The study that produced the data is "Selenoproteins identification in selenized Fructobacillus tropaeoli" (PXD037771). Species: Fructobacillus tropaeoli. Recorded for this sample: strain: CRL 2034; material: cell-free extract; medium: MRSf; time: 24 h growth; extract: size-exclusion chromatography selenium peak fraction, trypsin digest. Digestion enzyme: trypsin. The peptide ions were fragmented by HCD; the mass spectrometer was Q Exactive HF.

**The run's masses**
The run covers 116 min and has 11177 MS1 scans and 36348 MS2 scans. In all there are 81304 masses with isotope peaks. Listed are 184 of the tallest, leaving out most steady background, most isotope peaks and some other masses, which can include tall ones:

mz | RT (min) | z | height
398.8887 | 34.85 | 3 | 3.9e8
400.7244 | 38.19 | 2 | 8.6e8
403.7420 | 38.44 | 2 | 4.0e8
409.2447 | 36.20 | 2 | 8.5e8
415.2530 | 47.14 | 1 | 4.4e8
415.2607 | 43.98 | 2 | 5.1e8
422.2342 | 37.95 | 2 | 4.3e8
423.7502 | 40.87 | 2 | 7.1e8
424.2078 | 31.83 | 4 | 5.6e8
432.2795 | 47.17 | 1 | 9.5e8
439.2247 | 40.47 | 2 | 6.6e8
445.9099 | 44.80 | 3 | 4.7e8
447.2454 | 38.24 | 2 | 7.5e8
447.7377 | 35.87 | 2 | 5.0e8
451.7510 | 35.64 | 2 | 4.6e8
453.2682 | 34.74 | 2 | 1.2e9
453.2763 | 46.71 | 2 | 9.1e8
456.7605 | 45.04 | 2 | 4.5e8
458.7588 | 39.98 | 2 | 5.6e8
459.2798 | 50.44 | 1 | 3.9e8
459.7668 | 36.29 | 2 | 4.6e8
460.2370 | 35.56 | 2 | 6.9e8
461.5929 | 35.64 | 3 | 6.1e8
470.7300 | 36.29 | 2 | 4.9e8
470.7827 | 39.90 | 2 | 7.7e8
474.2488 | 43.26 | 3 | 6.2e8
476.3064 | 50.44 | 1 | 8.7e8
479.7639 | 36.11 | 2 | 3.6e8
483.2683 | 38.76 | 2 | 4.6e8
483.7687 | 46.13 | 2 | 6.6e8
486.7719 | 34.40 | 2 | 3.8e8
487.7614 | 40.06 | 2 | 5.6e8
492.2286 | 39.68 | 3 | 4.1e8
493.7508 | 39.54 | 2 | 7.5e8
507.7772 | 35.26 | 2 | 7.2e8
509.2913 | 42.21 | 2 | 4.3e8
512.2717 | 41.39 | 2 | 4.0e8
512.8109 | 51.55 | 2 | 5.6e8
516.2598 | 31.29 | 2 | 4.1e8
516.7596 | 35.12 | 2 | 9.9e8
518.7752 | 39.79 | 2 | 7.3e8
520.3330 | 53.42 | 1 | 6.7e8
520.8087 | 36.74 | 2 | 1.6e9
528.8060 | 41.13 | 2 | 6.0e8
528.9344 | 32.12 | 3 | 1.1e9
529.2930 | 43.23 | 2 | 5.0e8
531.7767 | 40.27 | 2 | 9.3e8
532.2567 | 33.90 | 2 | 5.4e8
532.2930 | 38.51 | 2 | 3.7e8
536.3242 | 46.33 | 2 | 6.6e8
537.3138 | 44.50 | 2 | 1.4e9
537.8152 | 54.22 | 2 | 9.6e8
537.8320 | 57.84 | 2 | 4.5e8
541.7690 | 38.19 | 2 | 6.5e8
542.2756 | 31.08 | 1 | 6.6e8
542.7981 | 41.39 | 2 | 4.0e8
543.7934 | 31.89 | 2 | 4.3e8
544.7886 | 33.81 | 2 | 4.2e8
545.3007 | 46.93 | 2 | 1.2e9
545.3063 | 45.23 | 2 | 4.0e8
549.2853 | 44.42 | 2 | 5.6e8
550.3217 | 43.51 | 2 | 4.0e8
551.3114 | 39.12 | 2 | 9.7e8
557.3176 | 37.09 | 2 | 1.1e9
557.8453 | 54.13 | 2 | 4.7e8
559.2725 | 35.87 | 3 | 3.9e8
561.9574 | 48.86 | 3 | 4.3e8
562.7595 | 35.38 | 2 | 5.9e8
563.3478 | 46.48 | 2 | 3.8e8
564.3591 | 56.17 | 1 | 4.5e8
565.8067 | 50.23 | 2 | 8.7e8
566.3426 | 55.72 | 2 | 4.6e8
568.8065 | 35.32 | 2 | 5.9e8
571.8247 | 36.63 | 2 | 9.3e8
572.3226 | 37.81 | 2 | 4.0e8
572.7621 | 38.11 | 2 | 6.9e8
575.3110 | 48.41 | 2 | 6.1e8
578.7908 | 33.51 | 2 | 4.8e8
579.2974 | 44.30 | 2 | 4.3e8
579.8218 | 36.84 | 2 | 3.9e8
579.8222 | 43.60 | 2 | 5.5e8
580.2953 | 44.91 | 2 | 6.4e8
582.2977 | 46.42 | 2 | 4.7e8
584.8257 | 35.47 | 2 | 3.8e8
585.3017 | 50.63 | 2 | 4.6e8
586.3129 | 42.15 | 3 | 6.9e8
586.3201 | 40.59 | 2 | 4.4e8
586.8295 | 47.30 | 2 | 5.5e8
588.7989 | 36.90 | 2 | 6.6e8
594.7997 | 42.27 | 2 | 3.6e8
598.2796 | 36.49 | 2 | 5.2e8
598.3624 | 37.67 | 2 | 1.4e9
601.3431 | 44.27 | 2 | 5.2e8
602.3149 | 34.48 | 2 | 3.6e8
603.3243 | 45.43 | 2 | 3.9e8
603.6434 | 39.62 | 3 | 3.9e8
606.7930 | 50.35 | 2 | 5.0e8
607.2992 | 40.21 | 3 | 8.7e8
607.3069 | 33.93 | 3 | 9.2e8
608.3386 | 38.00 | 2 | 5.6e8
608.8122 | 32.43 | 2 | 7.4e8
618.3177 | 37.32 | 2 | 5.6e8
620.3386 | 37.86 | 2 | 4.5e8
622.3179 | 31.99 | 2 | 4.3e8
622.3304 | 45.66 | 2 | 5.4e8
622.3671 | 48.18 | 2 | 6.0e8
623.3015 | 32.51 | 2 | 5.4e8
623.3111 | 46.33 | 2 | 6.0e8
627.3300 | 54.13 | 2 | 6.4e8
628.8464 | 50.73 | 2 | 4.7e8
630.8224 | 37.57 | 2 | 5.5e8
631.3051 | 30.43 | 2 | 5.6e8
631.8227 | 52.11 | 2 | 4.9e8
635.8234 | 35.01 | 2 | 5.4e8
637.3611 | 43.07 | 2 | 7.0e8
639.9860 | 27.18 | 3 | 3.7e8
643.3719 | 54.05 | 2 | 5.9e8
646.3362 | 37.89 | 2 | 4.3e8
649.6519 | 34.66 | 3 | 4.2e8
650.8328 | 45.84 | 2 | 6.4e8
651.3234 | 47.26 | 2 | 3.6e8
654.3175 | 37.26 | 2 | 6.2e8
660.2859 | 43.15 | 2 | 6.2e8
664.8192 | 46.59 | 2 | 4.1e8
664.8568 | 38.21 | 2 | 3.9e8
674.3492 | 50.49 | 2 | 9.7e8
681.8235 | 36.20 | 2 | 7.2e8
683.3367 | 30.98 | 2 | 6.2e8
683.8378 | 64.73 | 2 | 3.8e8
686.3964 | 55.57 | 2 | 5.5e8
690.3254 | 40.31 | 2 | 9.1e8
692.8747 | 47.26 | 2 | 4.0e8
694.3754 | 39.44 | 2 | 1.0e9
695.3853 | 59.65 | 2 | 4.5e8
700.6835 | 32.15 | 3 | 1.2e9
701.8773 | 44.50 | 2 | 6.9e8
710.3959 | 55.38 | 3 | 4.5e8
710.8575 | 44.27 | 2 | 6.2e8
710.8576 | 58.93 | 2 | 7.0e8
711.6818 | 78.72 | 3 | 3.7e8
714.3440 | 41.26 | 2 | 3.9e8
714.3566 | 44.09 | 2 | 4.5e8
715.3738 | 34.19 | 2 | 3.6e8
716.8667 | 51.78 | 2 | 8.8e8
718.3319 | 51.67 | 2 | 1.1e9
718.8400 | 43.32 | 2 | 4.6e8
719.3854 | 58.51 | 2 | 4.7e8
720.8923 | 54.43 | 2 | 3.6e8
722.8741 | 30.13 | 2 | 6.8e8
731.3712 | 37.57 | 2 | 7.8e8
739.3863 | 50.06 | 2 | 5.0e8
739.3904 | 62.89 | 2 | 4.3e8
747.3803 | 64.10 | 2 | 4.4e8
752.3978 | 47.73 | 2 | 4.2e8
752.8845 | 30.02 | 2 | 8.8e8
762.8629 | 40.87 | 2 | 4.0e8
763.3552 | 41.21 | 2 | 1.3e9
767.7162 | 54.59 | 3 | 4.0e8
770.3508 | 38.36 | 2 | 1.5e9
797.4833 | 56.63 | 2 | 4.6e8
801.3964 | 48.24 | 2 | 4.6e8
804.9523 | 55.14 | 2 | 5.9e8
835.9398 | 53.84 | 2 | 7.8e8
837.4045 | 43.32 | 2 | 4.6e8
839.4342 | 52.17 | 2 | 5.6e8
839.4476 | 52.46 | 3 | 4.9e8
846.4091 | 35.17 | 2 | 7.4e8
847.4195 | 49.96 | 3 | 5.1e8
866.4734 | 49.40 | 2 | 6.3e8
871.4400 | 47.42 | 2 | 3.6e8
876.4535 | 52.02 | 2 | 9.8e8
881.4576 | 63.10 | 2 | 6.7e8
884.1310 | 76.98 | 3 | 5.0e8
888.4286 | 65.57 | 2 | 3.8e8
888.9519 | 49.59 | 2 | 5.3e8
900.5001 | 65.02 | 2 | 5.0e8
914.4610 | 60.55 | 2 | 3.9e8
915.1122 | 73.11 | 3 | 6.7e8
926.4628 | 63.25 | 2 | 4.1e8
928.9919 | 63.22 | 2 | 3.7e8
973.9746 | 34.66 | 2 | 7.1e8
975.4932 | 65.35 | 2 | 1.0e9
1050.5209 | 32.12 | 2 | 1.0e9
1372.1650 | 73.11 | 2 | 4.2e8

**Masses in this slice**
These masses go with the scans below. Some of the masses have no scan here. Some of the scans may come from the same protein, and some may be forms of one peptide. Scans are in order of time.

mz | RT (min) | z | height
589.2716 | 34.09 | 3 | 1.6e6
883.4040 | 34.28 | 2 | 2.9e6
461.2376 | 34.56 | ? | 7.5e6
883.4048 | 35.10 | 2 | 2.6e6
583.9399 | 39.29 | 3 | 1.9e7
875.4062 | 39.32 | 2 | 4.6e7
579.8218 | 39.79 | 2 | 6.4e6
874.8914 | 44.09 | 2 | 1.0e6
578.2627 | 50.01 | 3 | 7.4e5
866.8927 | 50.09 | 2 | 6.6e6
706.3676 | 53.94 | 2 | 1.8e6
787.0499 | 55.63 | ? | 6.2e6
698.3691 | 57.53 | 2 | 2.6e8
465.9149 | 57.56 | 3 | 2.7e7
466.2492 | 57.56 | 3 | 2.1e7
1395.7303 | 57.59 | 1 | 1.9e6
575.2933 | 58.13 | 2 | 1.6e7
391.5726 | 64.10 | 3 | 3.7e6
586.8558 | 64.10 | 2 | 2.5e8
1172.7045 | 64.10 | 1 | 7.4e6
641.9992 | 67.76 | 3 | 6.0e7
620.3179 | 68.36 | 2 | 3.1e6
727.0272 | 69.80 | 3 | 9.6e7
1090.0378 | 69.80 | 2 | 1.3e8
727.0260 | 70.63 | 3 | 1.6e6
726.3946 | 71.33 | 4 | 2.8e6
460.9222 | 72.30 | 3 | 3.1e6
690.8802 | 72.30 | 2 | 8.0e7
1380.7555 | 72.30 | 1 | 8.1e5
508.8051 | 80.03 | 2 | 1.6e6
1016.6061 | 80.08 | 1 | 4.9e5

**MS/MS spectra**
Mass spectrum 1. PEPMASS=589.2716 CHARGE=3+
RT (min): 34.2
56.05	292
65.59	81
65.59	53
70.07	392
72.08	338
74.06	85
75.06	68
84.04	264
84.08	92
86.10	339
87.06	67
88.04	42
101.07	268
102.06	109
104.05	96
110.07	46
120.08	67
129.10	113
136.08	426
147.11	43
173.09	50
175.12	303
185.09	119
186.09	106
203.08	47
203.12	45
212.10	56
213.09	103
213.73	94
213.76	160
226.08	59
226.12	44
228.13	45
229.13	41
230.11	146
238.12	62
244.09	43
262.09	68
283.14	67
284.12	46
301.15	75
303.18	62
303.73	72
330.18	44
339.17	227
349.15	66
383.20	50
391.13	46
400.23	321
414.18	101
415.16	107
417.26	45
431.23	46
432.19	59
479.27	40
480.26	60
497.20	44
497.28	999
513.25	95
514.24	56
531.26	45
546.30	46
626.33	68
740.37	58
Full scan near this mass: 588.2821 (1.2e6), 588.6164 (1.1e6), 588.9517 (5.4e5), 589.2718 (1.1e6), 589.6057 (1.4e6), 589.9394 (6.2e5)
Fragment annotation: {"y5": 497.28, "immonium Y": 136.08, "immonium P": 70.07, "immonium V": 72.08, "y4": 400.23, "y1": 175.12, "a1": 101.07, "immonium E-H2O": 84.04, "b2": 230.11, "immonium E": 102.06, "b4-NH3": 415.16, "GQ internal": 186.09, "b2-NH3": 213.09, "b4-H2O": 414.18, "immonium M": 104.05, "b5-H2O": 513.25, "immonium T": 74.06, "b3": 301.15, "y6": 626.33, "M(ox)N internal": 262.09, "immonium N": 87.06, "b3-H2O": 283.14, "YGQ internal": 349.15, "y3": 303.18, "y5-NH3": 480.26, "b4": 432.19, "NE-H2O internal": 226.08, "y7": 740.37, "b2-H2O": 212.10, "TA internal": 173.09, "y4-NH3": 383.20, "AM internal": 203.08, "M(ox)NE internal": 391.13, "b3-NH3": 284.12, "b5": 531.26, "PGA internal": 226.12, "NE internal": 244.09, "y2-NH3": 229.13}
Top hit: QTAMVYGQM(ox)NEPPGAR
Certainty: confident, 99%

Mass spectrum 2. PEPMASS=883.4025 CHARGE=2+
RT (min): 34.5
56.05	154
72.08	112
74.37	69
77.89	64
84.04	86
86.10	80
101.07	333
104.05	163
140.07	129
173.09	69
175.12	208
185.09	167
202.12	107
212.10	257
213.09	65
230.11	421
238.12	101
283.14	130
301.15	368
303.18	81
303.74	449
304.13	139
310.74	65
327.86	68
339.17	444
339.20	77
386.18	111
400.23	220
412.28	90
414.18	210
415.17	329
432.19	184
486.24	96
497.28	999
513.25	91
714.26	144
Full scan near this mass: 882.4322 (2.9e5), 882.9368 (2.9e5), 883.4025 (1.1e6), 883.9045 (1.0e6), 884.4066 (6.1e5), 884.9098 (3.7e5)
The same neutral mass as scan 1, at another charge and at about the same time. The peaks in common include that scan's b2, b3, b4, y1, y3, y4 and y5.
Fragment annotation: {"y5": 497.28, "b2": 230.11, "b3": 301.15, "a1": 101.07, "b4-NH3": 415.17, "b2-H2O": 212.10, "y4": 400.23, "b4-H2O": 414.18, "y1": 175.12, "b4": 432.19, "immonium M": 104.05, "TAM internal": 304.13, "b3-H2O": 283.14, "immonium V": 72.08, "a2": 202.12, "b5-H2O": 513.25, "immonium E-H2O": 84.04, "y3": 303.18, "TA internal": 173.09, "b2-NH3": 213.09}
Top hit: QTAMVYGQM(ox)NEPPGAR
Certainty: probable, 90%

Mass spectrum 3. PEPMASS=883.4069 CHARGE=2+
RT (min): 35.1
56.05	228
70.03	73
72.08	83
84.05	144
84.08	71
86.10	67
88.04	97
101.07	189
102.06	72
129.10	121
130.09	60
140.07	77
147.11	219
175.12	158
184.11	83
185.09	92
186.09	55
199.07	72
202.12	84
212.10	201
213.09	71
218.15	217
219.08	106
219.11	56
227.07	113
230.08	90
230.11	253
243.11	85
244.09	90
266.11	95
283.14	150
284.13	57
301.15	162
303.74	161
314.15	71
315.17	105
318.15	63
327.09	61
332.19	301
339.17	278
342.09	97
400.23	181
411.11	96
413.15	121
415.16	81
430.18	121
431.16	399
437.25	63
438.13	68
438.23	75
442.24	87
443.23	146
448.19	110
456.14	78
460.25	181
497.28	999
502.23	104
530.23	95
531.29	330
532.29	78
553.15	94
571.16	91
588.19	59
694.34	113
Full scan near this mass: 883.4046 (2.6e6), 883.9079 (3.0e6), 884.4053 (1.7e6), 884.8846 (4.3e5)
The same neutral mass as scan 1, at another charge. A modification may sit on another residue here, which would move the fragments between the two sites. The peaks in common include scan 1's b2, b3, y1, y4 and y5.
Fragment annotation: {"y5": 497.28, "b4-NH3": 431.16, "b2": 230.11, "b2-H2O": 212.10, "a1": 101.07, "y4": 400.23, "b3": 301.15, "y1": 175.12, "b3-H2O": 283.14, "immonium E-H2O": 84.05, "b4-H2O": 430.18, "b4": 448.19, "b5-NH3": 530.23, "a2": 202.12, "immonium V": 72.08, "immonium E": 102.06, "b2-NH3": 213.09, "AM(ox)V internal": 318.15, "b3-NH3": 284.13}
Top hit: QTAM(ox)VYGQMNEPPGAR
Certainty: probable, 90%
Further peaks fit a co-eluting peptide: EDDNNQLDQYAQNAK, charge 2, m/z 883.38; its peaks: y1 147.11, y2 218.15, y3 332.19, y4 460.25, y5 531.29, b5 588.19

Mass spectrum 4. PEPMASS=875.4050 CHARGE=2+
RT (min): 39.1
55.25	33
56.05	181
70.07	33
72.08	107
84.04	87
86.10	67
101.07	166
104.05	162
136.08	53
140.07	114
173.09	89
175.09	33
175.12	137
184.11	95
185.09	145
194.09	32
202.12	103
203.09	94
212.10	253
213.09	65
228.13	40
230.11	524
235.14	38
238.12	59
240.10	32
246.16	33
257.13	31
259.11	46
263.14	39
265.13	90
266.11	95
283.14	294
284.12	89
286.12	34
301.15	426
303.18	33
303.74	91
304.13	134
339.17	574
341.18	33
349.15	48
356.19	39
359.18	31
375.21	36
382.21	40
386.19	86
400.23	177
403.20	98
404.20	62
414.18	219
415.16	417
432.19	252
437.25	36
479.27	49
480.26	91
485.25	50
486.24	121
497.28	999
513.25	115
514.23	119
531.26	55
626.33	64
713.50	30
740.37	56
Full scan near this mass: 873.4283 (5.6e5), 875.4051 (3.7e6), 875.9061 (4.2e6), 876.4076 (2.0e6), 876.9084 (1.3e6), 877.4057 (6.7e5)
Against scan 2, this peptide measures about 16.00 Da lighter. The peaks in common include scan 2's b2, b3, b4, y1, y3, y4 and y5.
Fragment annotation: {"y5": 497.28, "b2": 230.11, "b3": 301.15, "b4-NH3": 415.16, "b3-H2O": 283.14, "b2-H2O": 212.10, "b4": 432.19, "b4-H2O": 414.18, "y4": 400.23, "a1": 101.07, "immonium M": 104.05, "y1": 175.12, "TAM internal": 304.13, "b5-NH3": 514.23, "b5-H2O": 513.25, "immonium V": 72.08, "a2": 202.12, "TAMV internal": 403.20, "AM internal": 203.09, "y5-NH3": 480.26, "b3-NH3": 284.12, "TA internal": 173.09, "immonium E-H2O": 84.04, "b2-NH3": 213.09, "y6": 626.33, "a4": 404.20, "y7": 740.37, "b5": 531.26, "immonium Y": 136.08, "YGQ internal": 349.15, "VY internal": 263.14, "VY-CO internal": 235.14, "TAM-H2O internal": 286.12, "y2": 246.16, "immonium P": 70.07, "AM-CO internal": 175.09, "y3": 303.18}
Top hit: QTAMVYGQMNEPPGAR
Certainty: confident, 99%

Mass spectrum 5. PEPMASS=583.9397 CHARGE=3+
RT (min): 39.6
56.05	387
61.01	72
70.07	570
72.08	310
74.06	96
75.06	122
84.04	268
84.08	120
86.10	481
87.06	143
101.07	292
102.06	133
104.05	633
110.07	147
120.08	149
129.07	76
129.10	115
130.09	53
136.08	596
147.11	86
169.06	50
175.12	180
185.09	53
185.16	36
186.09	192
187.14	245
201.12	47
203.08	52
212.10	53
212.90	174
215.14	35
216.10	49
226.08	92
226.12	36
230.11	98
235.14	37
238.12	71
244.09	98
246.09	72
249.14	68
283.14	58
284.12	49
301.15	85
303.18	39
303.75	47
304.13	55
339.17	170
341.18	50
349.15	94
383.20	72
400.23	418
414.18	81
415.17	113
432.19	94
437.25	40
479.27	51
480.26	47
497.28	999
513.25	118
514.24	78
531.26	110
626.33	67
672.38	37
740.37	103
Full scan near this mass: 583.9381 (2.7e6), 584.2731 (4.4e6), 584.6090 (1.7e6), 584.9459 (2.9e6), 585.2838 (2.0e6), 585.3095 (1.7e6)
Same neutral mass as scan 4, at another charge. Recurring here: that scan's b4, b5, y1, y3, y4, y5, y6 and y7.
Fragment annotation: {"y5": 497.28, "immonium M": 104.05, "immonium Y": 136.08, "immonium P": 70.07, "y4": 400.23, "immonium V": 72.08, "a1": 101.07, "immonium E-H2O": 84.04, "GQ internal": 186.09, "y1": 175.12, "immonium N": 87.06, "immonium E": 102.06, "b5-H2O": 513.25, "b4-NH3": 415.17, "b5": 531.26, "y7": 740.37, "NE internal": 244.09, "b2": 230.11, "immonium T": 74.06, "b4": 432.19, "YGQ internal": 349.15, "NE-H2O internal": 226.08, "b3": 301.15, "b4-H2O": 414.18, "b5-NH3": 514.24, "GA internal": 129.07, "MN internal": 246.09, "y4-NH3": 383.20, "y5^2+": 249.14, "y6": 626.33, "b3-H2O": 283.14, "TAM internal": 304.13, "b2-H2O": 212.10, "AM internal": 203.08, "b3-NH3": 284.12, "NE-CO internal": 216.10, "y5-NH3": 480.26, "y3": 303.18, "PGA internal": 226.12}
Top hit: QTAMVYGQMNEPPGAR
Certainty: confident, 99%

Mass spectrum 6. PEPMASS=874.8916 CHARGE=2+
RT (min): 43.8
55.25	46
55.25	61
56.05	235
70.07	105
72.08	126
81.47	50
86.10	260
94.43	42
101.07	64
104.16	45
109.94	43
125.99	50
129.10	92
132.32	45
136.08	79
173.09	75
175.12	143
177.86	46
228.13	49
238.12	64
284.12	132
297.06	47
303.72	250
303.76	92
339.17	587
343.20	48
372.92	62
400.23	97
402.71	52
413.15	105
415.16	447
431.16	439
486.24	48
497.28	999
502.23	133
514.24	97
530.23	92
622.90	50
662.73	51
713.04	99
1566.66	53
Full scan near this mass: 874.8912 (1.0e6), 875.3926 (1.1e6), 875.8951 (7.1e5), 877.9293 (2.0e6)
Relative to scan 2, this peptide measures about 17.02 Da lighter. Shared peaks include that scan's y1, y4 and y5. Moved by the same mass: that scan's b3 to 284.12.
Fragment annotation: {"y5": 497.28, "b4": 431.16, "y1": 175.12, "a5": 502.23, "b3": 284.12, "immonium V": 72.08, "immonium P": 70.07, "b4-H2O": 413.15, "y4": 400.23, "b5": 530.23, "immonium Y": 136.08, "TA internal": 173.09, "immonium Q": 101.07}
Top hit: (pyro)-QTAM(ox)VYGQMNEPPGAR
Certainty: likely, 75%
Runners-up: (pyro)-QTAMVYGQM(ox)NEPPGAR, unlikely, 15%

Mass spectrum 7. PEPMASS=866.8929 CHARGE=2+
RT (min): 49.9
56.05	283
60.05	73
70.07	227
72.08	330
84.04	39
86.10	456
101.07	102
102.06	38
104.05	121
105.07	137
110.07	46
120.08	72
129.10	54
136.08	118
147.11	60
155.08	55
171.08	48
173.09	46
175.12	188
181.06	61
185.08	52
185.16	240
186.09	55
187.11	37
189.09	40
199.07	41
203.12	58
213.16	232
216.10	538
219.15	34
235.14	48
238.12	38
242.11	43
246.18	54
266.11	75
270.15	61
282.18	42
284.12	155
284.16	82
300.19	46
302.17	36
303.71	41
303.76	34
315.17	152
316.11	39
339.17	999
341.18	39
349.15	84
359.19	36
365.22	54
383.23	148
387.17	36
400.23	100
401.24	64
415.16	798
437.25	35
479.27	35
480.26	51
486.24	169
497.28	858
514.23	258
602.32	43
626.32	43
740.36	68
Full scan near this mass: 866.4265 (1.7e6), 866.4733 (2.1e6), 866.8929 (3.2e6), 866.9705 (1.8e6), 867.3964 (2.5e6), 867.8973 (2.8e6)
Against scan 4, the neutral mass is about 17.02 Da lighter. Shared peaks include that scan's y1, y4, y5, y6 and y7. Moved by the same mass: scan 4's b3 to 284.12, b4 to 415.16, b5 to 514.23.
Fragment annotation: {"y5": 497.28, "b4": 415.16, "immonium V": 72.08, "b5": 514.23, "immonium P": 70.07, "y1": 175.12, "a5": 486.24, "b3": 284.12, "immonium M": 104.05, "immonium Y": 136.08, "immonium Q": 101.07, "y4": 400.23, "YGQ internal": 349.15, "b3-H2O": 266.11, "y7": 740.36, "y5-NH3": 480.26, "y6": 626.32, "a1": 84.04, "immonium E": 102.06, "a4": 387.17}
Top hit: (pyro)-QTAMVYGQMNEPPGAR
Certainty: confident, 99%

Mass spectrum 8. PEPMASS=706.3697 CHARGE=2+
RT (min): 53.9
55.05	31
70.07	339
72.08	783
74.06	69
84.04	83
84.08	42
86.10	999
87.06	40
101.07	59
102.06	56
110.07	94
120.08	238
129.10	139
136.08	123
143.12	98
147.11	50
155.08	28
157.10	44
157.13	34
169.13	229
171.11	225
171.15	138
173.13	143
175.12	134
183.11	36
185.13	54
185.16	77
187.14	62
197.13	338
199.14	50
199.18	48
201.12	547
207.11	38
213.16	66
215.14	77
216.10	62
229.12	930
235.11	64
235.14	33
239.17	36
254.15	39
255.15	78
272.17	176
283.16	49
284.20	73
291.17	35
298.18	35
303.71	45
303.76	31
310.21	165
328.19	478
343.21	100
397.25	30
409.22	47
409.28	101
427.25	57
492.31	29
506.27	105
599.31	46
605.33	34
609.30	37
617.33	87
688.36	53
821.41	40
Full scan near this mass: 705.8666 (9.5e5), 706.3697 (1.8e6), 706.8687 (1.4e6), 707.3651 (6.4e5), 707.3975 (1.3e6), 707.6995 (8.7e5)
Fragment annotation: {"immonium L/I": 86.10, "b2": 229.12, "immonium V": 72.08, "a2": 201.12, "b3": 328.19, "immonium P": 70.07, "y2": 272.17, "VV-CO internal": 171.15, "y1": 175.12, "immonium Y": 136.08, "y4": 506.27, "y3": 343.21, "y2-NH3": 255.15, "LV-CO internal": 185.16, "immonium T": 74.06, "LV internal": 213.16, "YA internal": 235.11, "b4": 427.25, "VV internal": 199.14, "y7": 821.41, "YA-CO internal": 207.11, "y5": 605.33}
Top hit: DLVVYDTVYAPR isolated at M+1
Certainty: probable, 90%

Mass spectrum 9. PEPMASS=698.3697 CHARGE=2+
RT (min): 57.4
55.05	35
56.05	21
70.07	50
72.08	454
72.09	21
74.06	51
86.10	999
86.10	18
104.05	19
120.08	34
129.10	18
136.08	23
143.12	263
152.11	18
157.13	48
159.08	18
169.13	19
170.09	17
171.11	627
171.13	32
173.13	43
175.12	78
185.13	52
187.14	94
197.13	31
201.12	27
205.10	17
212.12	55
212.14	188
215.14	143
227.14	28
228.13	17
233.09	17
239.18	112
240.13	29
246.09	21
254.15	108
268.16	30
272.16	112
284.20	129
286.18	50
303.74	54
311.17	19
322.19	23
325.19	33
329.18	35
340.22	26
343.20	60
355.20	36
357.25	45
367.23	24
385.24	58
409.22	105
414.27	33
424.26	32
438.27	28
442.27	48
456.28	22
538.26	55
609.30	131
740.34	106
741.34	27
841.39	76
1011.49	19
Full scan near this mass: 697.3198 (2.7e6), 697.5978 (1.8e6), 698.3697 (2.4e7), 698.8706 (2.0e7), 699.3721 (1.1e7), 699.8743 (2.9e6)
Fragment annotation: {"immonium L/I": 86.10, "b2": 171.11, "immonium V": 72.08, "a2": 143.12, "LT internal": 215.14, "y5": 609.30, "b3": 284.20, "LTG internal": 272.16, "LTG-H2O internal": 254.15, "y6": 740.34, "y3": 409.22, "LT-CO internal": 187.14, "y1": 175.12, "y7": 841.39, "ALTG internal": 343.20, "b4": 385.24, "y4": 538.26, "AL internal": 185.13, "immonium T": 74.06, "ALT internal": 286.18, "b5": 442.27, "AL-CO internal": 157.13, "a4": 357.25, "immonium F": 120.08, "a5": 414.27, "b5-H2O": 424.26, "LT-H2O internal": 197.13, "ALT-H2O internal": 268.16, "b4-H2O": 367.23, "y2": 322.19, "y9": 1011.49, "immonium M": 104.05, "TG internal": 159.08, "TM-CO internal": 205.10, "TM internal": 233.09}
Top hit: VALTGLTMAESFR
Certainty: confident, 99%

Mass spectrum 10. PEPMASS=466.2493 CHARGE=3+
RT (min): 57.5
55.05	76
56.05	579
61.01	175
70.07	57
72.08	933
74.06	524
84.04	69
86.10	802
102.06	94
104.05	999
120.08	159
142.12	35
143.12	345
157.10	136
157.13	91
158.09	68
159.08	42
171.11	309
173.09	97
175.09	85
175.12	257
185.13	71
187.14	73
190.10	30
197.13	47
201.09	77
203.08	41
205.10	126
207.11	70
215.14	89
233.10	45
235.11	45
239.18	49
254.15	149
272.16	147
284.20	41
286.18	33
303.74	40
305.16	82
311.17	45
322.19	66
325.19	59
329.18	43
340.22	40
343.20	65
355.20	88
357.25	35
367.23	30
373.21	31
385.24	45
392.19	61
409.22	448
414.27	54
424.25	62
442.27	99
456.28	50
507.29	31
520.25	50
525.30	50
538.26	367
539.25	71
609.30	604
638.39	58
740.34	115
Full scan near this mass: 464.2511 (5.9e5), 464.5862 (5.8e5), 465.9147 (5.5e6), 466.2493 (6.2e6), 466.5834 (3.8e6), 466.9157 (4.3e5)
Fragment annotation: {"immonium M": 104.05, "immonium V": 72.08, "immonium L/I": 86.10, "y5": 609.30, "immonium T": 74.06, "y3": 409.22, "y4": 538.26, "a2": 143.12, "b2": 171.11, "y1": 175.12, "immonium F": 120.08, "LTG-H2O internal": 254.15, "LTG internal": 272.16, "TM-CO internal": 205.10, "y6": 740.34, "b5": 442.27, "AE-CO internal": 173.09, "immonium E": 102.06, "AL-CO internal": 157.13, "LT internal": 215.14, "MA-CO internal": 175.09, "y2-NH3": 305.16, "AE internal": 201.09, "LT-CO internal": 187.14, "AL internal": 185.13, "SF-CO internal": 207.11, "immonium E-H2O": 84.04, "y1-NH3": 158.09, "y2": 322.19, "ALTG internal": 343.20, "b5-H2O": 424.25, "y3-NH3": 392.19, "b7-H2O": 638.39, "a5": 414.27, "y4-H2O": 520.25, "LT-H2O internal": 197.13, "SF internal": 235.11, "b4": 385.24, "TM internal": 233.10, "TG internal": 159.08, "MA internal": 203.08, "b3": 284.20, "a4": 357.25, "ALT internal": 286.18, "TGLT internal": 373.21, "b4-H2O": 367.23}
Top hit: VALTGLTMAESFR isolated at M+1
Certainty: confident, 99%

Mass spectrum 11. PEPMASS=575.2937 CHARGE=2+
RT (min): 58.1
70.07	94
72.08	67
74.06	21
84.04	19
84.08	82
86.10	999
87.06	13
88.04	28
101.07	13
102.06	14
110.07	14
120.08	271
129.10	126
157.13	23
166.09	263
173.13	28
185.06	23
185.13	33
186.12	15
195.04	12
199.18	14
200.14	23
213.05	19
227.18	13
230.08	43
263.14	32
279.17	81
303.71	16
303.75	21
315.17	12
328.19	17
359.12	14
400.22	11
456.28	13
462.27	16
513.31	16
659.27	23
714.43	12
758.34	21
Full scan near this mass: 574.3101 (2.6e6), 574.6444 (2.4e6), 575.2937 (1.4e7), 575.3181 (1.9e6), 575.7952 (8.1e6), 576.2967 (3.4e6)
Fragment annotation: {"immonium L/I": 86.10, "immonium F": 120.08, "y1": 166.09, "immonium K-NH3": 84.08, "y2": 279.17, "immonium V": 72.08, "b2": 230.08, "a1": 88.04, "b6": 659.27, "b7": 758.34, "b2-NH3": 213.05, "immonium E-H2O": 84.04, "DVL internal": 328.19, "GK internal": 186.12, "immonium E": 102.06, "b3": 359.12, "LL-CO internal": 199.18, "KDVL internal": 456.28, "immonium N": 87.06, "LL internal": 227.18, "EGK internal": 315.17, "GKDV internal": 400.22}
Top hit: DNEGKDVLLF
Certainty: confident, 99%

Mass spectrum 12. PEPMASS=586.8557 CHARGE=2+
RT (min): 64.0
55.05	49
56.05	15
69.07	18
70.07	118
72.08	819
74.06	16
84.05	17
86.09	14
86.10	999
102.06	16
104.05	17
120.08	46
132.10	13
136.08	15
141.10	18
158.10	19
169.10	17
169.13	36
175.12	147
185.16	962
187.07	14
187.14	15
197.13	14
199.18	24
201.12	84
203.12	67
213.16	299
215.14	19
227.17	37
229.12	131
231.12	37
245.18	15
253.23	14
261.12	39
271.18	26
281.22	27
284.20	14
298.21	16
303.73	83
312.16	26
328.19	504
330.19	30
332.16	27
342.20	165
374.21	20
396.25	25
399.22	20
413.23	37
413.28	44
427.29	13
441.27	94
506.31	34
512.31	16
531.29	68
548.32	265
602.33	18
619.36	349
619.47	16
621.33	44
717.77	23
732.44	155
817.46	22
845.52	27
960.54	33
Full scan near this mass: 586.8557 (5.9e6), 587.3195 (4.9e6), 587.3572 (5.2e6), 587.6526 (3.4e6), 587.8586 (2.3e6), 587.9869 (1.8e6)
Fragment annotation: {"immonium L/I": 86.10, "a2": 185.16, "immonium V": 72.08, "b3": 328.19, "y5": 619.36, "b2": 213.16, "y4": 548.32, "IDL internal": 342.20, "y6": 732.44, "y1": 175.12, "ID internal": 229.12, "immonium P": 70.07, "b4": 441.27, "ID-CO internal": 201.12, "y4-NH3": 531.29, "a4": 413.28, "PY internal": 261.12, "LL internal": 227.17, "y8": 960.54, "y7": 845.52, "APY internal": 332.16, "y2-NH3": 271.18, "LL-CO internal": 199.18, "PYI internal": 374.21, "AP-CO internal": 141.10, "y5-NH3": 602.33, "AP internal": 169.10, "LLA internal": 298.21, "immonium Y": 136.08}
Top hit: VIDLLAPYIR
Certainty: confident, 99%

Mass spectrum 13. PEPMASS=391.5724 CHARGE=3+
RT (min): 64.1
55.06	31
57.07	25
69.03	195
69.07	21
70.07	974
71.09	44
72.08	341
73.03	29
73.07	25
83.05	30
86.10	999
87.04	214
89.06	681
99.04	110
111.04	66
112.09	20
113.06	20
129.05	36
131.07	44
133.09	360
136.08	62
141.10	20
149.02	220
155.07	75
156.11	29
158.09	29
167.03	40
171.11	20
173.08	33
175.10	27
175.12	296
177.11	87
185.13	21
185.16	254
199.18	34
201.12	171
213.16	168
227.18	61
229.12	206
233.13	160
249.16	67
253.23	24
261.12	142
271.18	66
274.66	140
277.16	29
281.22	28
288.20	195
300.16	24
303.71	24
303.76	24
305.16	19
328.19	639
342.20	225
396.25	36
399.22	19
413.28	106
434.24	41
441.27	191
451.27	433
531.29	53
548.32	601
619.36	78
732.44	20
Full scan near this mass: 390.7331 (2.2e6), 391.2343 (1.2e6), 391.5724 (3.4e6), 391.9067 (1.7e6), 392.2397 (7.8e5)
The same neutral mass as scan 12, in a different charge state and at about the same time. The peaks in common include that scan's b2, b3, b4, y1, y4, y5 and y6.
Fragment annotation: {"immonium L/I": 86.10, "immonium P": 70.07, "b3": 328.19, "y4": 548.32, "y3": 451.27, "immonium V": 72.08, "y1": 175.12, "a2": 185.16, "IDL internal": 342.20, "ID internal": 229.12, "y2": 288.20, "b4": 441.27, "ID-CO internal": 201.12, "b2": 213.16, "PY-CO internal": 233.13, "PY internal": 261.12, "y4^2+": 274.66, "y5": 619.36, "YI-CO internal": 249.16, "y2-NH3": 271.18, "immonium Y": 136.08, "LL internal": 227.18, "y4-NH3": 531.29, "y3-NH3": 434.24, "LL-CO internal": 199.18, "y1-NH3": 158.09, "YI internal": 277.16, "LA internal": 185.13, "y6": 732.44, "immonium R-NH3": 112.09}
Top hit: VIDLLAPYIR
Certainty: confident, 99%

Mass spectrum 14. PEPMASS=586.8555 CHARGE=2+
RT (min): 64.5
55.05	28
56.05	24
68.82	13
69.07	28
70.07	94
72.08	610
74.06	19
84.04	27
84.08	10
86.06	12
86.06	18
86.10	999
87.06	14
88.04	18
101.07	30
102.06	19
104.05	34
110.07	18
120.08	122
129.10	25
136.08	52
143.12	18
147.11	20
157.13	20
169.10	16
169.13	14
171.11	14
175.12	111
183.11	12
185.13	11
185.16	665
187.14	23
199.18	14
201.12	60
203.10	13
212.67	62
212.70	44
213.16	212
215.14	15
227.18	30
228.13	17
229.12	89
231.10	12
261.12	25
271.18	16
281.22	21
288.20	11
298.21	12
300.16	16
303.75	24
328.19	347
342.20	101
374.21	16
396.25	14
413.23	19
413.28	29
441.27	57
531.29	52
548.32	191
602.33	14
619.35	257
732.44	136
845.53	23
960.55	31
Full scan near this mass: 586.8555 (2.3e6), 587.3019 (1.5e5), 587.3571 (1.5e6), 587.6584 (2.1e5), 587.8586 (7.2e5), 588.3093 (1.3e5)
The same precursor as scan 12 and at about the same time. Shared peaks include that scan's b3, b4, y1, y4, y5, y6, y7 and y8.
Fragment annotation: {"immonium L/I": 86.10, "a2": 185.16, "immonium V": 72.08, "b3": 328.19, "y5": 619.35, "b2": 213.16, "y4": 548.32, "y6": 732.44, "y1": 175.12, "IDL internal": 342.20, "immonium P": 70.07, "ID internal": 229.12, "ID-CO internal": 201.12, "b4": 441.27, "immonium Y": 136.08, "y4-NH3": 531.29, "y8": 960.55, "LL internal": 227.18, "PY internal": 261.12, "y7": 845.53, "LA-CO internal": 157.13, "immonium D": 88.04, "AP internal": 169.10, "y2-NH3": 271.18, "PYI internal": 374.21, "y5-NH3": 602.33, "LL-CO internal": 199.18, "LLA internal": 298.21, "y2": 288.20, "LA internal": 185.13}
Top hit: VIDLLAPYIR
Certainty: confident, 99%

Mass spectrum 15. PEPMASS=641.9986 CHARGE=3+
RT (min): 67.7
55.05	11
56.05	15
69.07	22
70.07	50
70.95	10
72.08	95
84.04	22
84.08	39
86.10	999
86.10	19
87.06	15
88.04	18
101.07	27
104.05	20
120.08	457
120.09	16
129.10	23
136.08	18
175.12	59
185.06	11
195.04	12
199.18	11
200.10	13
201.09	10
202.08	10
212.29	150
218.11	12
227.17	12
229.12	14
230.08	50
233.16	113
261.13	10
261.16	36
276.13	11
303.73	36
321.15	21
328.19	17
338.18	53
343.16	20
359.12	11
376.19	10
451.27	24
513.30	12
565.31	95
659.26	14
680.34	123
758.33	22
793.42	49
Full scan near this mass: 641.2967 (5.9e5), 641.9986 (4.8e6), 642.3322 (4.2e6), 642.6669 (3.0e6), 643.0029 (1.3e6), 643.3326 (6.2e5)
Relative to scan 11, this peptide measures about 774.40 Da heavier. Shared peaks include that scan's b2, b3, b6 and b7.
Fragment annotation: {"immonium L/I": 86.10, "immonium F": 120.08, "y5": 680.34, "LF-CO internal": 233.16, "y4": 565.31, "immonium V": 72.08, "y1": 175.12, "y2": 338.18, "b2": 230.08, "y6": 793.42, "immonium K-NH3": 84.08, "LF internal": 261.16, "y3": 451.27, "immonium E-H2O": 84.04, "b7": 758.33, "y2-NH3": 321.15, "IDN internal": 343.16, "a1": 88.04, "immonium Y": 136.08, "DVL internal": 328.19, "immonium N": 87.06, "b6": 659.26, "ID internal": 229.12, "LL internal": 227.17, "LL-CO internal": 199.18, "b3": 359.12, "a2": 202.08, "FID internal": 376.19}
Top hit: DNEGKDVLLFIDNIYR
Certainty: confident, 99%

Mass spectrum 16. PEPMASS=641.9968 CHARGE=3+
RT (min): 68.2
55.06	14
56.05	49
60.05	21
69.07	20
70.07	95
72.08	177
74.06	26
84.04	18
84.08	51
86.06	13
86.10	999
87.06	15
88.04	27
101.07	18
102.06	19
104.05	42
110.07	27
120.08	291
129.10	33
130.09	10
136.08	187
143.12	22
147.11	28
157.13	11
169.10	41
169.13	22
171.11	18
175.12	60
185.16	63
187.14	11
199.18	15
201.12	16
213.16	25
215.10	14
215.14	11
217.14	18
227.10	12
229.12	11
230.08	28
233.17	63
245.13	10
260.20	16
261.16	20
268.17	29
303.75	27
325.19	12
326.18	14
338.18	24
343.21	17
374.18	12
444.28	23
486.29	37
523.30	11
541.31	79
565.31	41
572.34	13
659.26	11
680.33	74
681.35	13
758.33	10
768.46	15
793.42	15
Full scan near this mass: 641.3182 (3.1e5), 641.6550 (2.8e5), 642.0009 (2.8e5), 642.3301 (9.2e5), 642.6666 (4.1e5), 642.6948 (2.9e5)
The same precursor as scan 15 and at about the same time. The peaks in common include that scan's b2, b6, b7, y1, y2, y4, y5 and y6.
Fragment annotation: {"immonium L/I": 86.10, "immonium F": 120.08, "immonium Y": 136.08, "immonium V": 72.08, "y5": 680.33, "VL-CO internal": 185.16, "LF-CO internal": 233.17, "y1": 175.12, "immonium K-NH3": 84.08, "y4": 565.31, "b2": 230.08, "a1": 88.04, "VL internal": 213.16, "y2": 338.18, "LF internal": 261.16, "immonium E": 102.06, "immonium E-H2O": 84.04, "ID-CO internal": 201.12, "y6": 793.42, "immonium N": 87.06, "DV internal": 215.10, "b6": 659.26, "ID internal": 229.12, "b7": 758.33}
Top hit: DNEGKDVLLFIDNIYR
Certainty: confident, 99%

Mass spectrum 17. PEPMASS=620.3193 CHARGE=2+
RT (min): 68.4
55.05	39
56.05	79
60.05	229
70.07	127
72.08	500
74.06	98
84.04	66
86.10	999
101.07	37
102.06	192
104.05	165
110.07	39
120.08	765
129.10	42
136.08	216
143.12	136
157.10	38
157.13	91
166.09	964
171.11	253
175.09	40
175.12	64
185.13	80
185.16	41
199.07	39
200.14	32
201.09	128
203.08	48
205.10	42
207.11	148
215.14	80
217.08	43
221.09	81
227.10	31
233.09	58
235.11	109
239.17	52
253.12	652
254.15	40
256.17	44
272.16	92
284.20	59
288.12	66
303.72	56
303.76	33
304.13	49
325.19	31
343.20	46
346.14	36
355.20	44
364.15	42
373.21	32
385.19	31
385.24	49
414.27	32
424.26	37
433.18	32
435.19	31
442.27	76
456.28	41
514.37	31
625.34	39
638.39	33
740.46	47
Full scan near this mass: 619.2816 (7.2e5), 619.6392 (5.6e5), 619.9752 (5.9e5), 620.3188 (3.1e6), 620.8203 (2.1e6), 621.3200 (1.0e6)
Compared with scan 9, the neutral mass is about 156.10 Da lighter. The peaks in common include scan 9's b2, b3, b4 and b5. Shifted by that mass: scan 9's y2 to 166.09 (y1 here), y3 to 253.12 (y2 here).
Fragment annotation: {"immonium L/I": 86.10, "y1": 166.09, "immonium F": 120.08, "y2": 253.12, "immonium V": 72.08, "b2": 171.11, "immonium S": 60.05, "immonium E": 102.06, "immonium M": 104.05, "a2": 143.12, "AE internal": 201.09, "y2-H2O": 235.11, "immonium T": 74.06, "LTG internal": 272.16, "AL-CO internal": 157.13, "LT internal": 215.14, "AL internal": 185.13, "b5": 442.27, "immonium E-H2O": 84.04, "AES internal": 288.12, "b3": 284.20, "TM internal": 233.09, "b4": 385.24, "TMA internal": 304.13, "MA internal": 203.08, "ALTG internal": 343.20, "ES internal": 217.08, "TM-CO internal": 205.10, "y3-H2O": 364.15, "LTG-H2O internal": 254.15, "MA-CO internal": 175.09, "ES-H2O internal": 199.07, "b5-H2O": 424.26, "b7-H2O": 638.39, "TMAE internal": 433.18, "TGLT internal": 373.21, "a5": 414.27, "y4-H2O": 435.19}
Top hit: VALTGLTMAESF
Certainty: confident, 99%

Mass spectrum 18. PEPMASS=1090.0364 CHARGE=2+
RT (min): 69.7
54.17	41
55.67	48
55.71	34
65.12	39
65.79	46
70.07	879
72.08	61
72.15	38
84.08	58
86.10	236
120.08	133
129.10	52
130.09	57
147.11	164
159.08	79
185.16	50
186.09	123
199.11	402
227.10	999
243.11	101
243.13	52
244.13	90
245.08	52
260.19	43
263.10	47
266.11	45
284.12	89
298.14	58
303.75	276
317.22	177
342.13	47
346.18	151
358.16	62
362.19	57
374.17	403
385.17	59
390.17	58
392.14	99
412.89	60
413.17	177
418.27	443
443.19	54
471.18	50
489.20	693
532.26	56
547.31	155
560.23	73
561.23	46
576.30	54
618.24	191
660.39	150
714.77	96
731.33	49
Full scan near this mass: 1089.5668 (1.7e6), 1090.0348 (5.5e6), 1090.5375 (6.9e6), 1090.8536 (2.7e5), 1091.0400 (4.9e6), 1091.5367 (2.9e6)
Fragment annotation: {"immonium P": 70.07, "PEFD internal": 489.20, "y4": 418.27, "PEF internal": 374.17, "immonium L/I": 86.10, "PEFDE internal": 618.24, "b4": 413.17, "y3": 317.22, "y1": 147.11, "y5": 547.31, "y6": 660.39, "immonium F": 120.08, "EFD internal": 392.14, "b3": 284.12, "a2": 159.08, "b5": 560.23, "DEL internal": 358.16, "a4": 385.17, "APE internal": 298.14, "immonium K-NH3": 84.08, "y1-NH3": 130.09, "y1-H2O": 129.10, "b3-H2O": 266.11, "y2": 260.19}
Top hit: DAPEFDELATSTEILETGIK
Certainty: probable, 90%

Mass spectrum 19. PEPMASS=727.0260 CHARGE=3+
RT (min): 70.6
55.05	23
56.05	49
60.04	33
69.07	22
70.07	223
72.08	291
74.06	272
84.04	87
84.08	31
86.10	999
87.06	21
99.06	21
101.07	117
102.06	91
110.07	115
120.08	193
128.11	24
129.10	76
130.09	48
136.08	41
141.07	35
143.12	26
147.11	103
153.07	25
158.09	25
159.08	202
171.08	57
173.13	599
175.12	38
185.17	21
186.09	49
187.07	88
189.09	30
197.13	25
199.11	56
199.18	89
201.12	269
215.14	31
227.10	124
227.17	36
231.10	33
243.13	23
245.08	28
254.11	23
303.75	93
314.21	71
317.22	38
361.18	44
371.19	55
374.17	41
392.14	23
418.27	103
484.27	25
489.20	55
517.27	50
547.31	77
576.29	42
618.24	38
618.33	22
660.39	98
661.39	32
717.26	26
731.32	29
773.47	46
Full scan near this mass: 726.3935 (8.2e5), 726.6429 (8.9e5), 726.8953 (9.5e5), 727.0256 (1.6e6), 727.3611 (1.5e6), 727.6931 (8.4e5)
Same neutral mass as scan 18, in a different charge state. Recurring here: scan 18's y1, y3, y4, y5 and y6.
Fragment annotation: {"immonium L/I": 86.10, "y1^2+": 74.06, "y4-NH3^2+": 201.12, "immonium P": 70.07, "a2": 159.08, "immonium F": 120.08, "PE internal": 227.10, "y1": 147.11, "y4": 418.27, "y6": 660.39, "immonium E": 102.06, "IL-CO internal": 199.18, "b2": 187.07, "immonium E-H2O": 84.04, "y5": 547.31, "y1-H2O": 129.10, "TS-H2O internal": 171.08, "PE-CO internal": 199.11, "PEFD internal": 489.20, "y1-NH3": 130.09, "y7": 773.47, "PEF internal": 374.17, "y3": 317.22, "PEFDE internal": 618.24, "IL internal": 227.17, "TE internal": 231.10, "immonium S": 60.04, "immonium K-NH3": 84.08, "EL-CO internal": 215.14, "TS internal": 189.09, "PEFDEL internal": 731.32, "DE internal": 245.08, "EFD internal": 392.14, "EL internal": 243.13}
Top hit: DAPEFDELATSTEILETGIK
Certainty: probable, 90%

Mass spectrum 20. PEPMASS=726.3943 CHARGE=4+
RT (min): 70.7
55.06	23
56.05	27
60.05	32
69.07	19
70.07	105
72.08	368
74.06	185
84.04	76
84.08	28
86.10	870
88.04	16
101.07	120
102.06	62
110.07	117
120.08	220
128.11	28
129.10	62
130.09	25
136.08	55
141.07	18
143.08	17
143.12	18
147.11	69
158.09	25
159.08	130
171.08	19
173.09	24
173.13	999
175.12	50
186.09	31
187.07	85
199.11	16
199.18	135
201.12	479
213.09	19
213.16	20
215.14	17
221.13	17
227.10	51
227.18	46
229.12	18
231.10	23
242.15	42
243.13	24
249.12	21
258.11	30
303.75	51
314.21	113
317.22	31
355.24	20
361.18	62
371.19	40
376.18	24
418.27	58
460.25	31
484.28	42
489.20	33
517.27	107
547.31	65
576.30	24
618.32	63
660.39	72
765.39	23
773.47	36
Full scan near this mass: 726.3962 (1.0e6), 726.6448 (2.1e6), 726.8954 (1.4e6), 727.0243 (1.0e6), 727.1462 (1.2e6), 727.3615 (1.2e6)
Fragment annotation: {"a2": 173.13, "immonium L/I": 86.10, "b2": 201.12, "immonium V": 72.08, "immonium F": 120.08, "a1": 74.06, "LI-CO internal": 199.18, "TG internal": 159.08, "immonium Q": 101.07, "immonium H": 110.07, "b3": 314.21, "y5": 517.27, "immonium E-H2O": 84.04, "y6": 618.32, "y3": 361.18, "immonium E": 102.06, "y1": 175.12, "LI internal": 227.18, "LIQE internal": 484.28, "IQ internal": 242.15, "IQE internal": 371.19, "immonium S": 60.05, "y4": 460.25, "QG internal": 186.09, "QE internal": 258.11, "y1-NH3": 158.09, "EL internal": 243.13, "y7": 765.39, "FT internal": 249.12, "VL internal": 213.16, "TG-H2O internal": 141.07, "FT-CO internal": 221.13, "EL-CO internal": 215.14}
Top hit: TVLIQELIHNIAQGHNGISVFTGVGER
Certainty: probable, 90%
Further peaks fit a co-eluting peptide: DAPEFDELATSTEILETGIK, charge 3, m/z 727.03; its peaks: y1 147.11, b2 187.07, y3 317.22, y4 418.27, y5 547.31, y6 660.39, y7 773.47

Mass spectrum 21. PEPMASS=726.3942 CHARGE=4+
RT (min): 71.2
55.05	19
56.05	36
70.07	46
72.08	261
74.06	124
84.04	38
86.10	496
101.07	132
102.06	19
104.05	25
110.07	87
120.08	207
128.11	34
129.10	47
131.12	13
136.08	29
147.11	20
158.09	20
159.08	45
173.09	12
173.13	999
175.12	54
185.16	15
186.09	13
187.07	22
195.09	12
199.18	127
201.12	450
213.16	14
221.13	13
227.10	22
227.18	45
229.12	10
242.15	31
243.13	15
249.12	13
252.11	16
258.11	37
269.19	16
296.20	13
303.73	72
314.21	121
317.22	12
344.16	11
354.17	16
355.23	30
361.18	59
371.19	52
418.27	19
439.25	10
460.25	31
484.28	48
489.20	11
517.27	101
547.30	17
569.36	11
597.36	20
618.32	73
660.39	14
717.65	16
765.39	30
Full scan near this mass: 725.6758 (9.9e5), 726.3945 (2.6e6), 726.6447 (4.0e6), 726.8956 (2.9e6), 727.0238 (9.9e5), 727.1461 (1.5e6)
Same precursor as scan 20 and at about the same time. Shared peaks include scan 20's b2, b3, y1, y3, y4, y5, y6 and y7.
Fragment annotation: {"a2": 173.13, "immonium L/I": 86.10, "b2": 201.12, "immonium V": 72.08, "immonium F": 120.08, "immonium Q": 101.07, "LI-CO internal": 199.18, "a1": 74.06, "b3": 314.21, "y5": 517.27, "immonium H": 110.07, "y6": 618.32, "y3": 361.18, "y1": 175.12, "IQE internal": 371.19, "LIQE internal": 484.28, "TG internal": 159.08, "LI internal": 227.18, "immonium E-H2O": 84.04, "QE internal": 258.11, "IQ internal": 242.15, "y4": 460.25, "LIQ internal": 355.23, "y7": 765.39, "GE internal": 187.07, "y1-NH3": 158.09, "immonium E": 102.06, "HN internal": 252.11, "VL-CO internal": 185.16, "EL internal": 243.13, "VL internal": 213.16, "QG internal": 186.09, "FT-CO internal": 221.13, "FT internal": 249.12, "b3-H2O": 296.20, "GH internal": 195.09, "y3-NH3": 344.16}
Top hit: TVLIQELIHNIAQGHNGISVFTGVGER
Certainty: probable, 90%

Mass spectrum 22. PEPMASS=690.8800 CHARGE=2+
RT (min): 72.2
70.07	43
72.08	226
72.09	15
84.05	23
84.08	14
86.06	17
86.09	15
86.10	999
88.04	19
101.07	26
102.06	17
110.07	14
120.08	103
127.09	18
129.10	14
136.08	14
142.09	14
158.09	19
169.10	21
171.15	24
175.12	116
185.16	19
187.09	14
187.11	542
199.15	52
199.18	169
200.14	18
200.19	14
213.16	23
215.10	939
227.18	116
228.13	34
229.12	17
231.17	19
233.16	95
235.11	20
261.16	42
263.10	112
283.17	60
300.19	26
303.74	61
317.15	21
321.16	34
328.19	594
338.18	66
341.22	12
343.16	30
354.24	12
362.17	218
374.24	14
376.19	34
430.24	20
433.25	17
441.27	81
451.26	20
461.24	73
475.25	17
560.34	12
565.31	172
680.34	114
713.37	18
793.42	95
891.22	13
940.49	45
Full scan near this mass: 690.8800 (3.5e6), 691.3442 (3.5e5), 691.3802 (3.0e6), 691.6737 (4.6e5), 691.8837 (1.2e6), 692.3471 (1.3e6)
Relative to scan 16, this peptide measures about 543.22 Da lighter. Shared peaks include scan 16's y1, y2, y4, y5 and y6. Shifted by that mass: scan 16's b7 to 215.10 (b2 here).
Fragment annotation: {"immonium L/I": 86.10, "b2": 215.10, "b3": 328.19, "a2": 187.11, "immonium V": 72.08, "y4": 565.31, "LL-CO internal": 199.18, "LL internal": 227.18, "y1": 175.12, "y5": 680.34, "immonium F": 120.08, "LF-CO internal": 233.16, "y6": 793.42, "b4": 441.27, "y2": 338.18, "y7": 940.49, "LF internal": 261.16, "FID internal": 376.19, "y2-NH3": 321.16, "NI internal": 228.13, "IDN internal": 343.16, "a3": 300.19, "VL internal": 213.16, "y3": 451.26, "a1": 88.04, "y1-NH3": 158.09, "VL-CO internal": 185.16, "NI-CO internal": 200.14, "ID internal": 229.12, "LLF internal": 374.24, "immonium Y": 136.08}
Top hit: DVLLFIDNIYR
Certainty: confident, 99%

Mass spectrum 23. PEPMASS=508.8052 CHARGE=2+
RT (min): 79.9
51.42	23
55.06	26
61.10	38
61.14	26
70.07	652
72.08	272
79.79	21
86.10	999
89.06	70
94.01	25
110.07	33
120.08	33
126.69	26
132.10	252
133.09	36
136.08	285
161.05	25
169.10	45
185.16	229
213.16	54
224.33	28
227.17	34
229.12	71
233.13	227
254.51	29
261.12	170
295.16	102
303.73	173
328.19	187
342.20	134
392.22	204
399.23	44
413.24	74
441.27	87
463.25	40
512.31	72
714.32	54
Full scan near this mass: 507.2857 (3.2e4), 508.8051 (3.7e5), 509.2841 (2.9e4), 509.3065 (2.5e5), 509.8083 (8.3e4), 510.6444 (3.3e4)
Against scan 13, this peptide measures about 156.10 Da lighter. Shared peaks include scan 13's b2, b3 and b4. Moved by the same mass: that scan's y2 to 132.10 (y1 here), y3 to 295.16 (y2 here), y4 to 392.22 (y3 here), y5 to 463.25 (y4 here).
Fragment annotation: {"immonium L/I": 86.10, "immonium P": 70.07, "immonium Y": 136.08, "immonium V": 72.08, "y1": 132.10, "a2": 185.16, "PY-CO internal": 233.13, "y3": 392.22, "b3": 328.19, "PY internal": 261.12, "IDL internal": 342.20, "y2": 295.16, "b4": 441.27, "DLLA internal": 413.24, "ID internal": 229.12, "b2": 213.16, "AP internal": 169.10, "y4": 463.25, "LL internal": 227.17}
Top hit: VIDLLAPYI
Certainty: confident, 99%

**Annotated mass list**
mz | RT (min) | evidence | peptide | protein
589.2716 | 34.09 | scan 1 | QTAMVYGQM(ox)NEPPGAR | atpD
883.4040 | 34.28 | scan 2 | QTAMVYGQM(ox)NEPPGAR | atpD
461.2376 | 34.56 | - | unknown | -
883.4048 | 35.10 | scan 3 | QTAM(ox)VYGQMNEPPGAR | atpD
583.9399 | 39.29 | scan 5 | QTAMVYGQMNEPPGAR | atpD
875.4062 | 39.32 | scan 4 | QTAMVYGQMNEPPGAR | atpD
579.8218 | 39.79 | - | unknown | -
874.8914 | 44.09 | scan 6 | (pyro)-QTAM(ox)VYGQMNEPPGAR (site uncertain) | atpD
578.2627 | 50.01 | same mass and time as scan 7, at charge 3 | (pyro)-QTAMVYGQMNEPPGAR | atpD
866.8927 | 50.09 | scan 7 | (pyro)-QTAMVYGQMNEPPGAR | atpD
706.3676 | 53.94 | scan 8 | DLVVYDTVYAPR isolated at M+1 | -
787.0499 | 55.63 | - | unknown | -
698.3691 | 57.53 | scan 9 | VALTGLTMAESFR | atpD
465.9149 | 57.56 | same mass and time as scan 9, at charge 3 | VALTGLTMAESFR | atpD
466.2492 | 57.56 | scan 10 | VALTGLTMAESFR isolated at M+1 | atpD
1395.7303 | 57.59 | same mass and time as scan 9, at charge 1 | VALTGLTMAESFR | atpD
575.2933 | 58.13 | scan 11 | DNEGKDVLLF | atpD
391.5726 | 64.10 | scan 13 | VIDLLAPYIR | atpD
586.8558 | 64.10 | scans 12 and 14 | VIDLLAPYIR | atpD
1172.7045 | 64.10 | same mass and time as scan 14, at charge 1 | VIDLLAPYIR | atpD
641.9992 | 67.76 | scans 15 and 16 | DNEGKDVLLFIDNIYR | atpD
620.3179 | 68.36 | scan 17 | VALTGLTMAESF | atpD
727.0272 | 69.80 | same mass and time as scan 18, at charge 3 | DAPEFDELATSTEILETGIK | atpD
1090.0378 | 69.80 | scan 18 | DAPEFDELATSTEILETGIK | atpD
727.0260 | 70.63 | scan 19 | DAPEFDELATSTEILETGIK | atpD
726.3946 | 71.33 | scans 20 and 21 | TVLIQELIHNIAQGHNGISVFTGVGER | atpD
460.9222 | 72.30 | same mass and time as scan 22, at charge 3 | DVLLFIDNIYR | atpD
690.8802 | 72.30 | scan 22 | DVLLFIDNIYR | atpD
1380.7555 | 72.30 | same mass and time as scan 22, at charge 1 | DVLLFIDNIYR | atpD
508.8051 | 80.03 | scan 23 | VIDLLAPYI | atpD
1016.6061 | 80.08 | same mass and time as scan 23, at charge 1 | VIDLLAPYI | atpD

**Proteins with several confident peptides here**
- Scans 1, 2, 3, 4, 5, 6, 7, 9, 10, 11, 12, 13, 14, 15, 16, 17, 18, 19, 20, 21, 22 and 23: 10 peptides of ATP synthase subunit beta (atpD, A0A3F3H0Q5). These scans cover residues 116-145, 160-186, 205-220 and 223-251 of its 466 residues.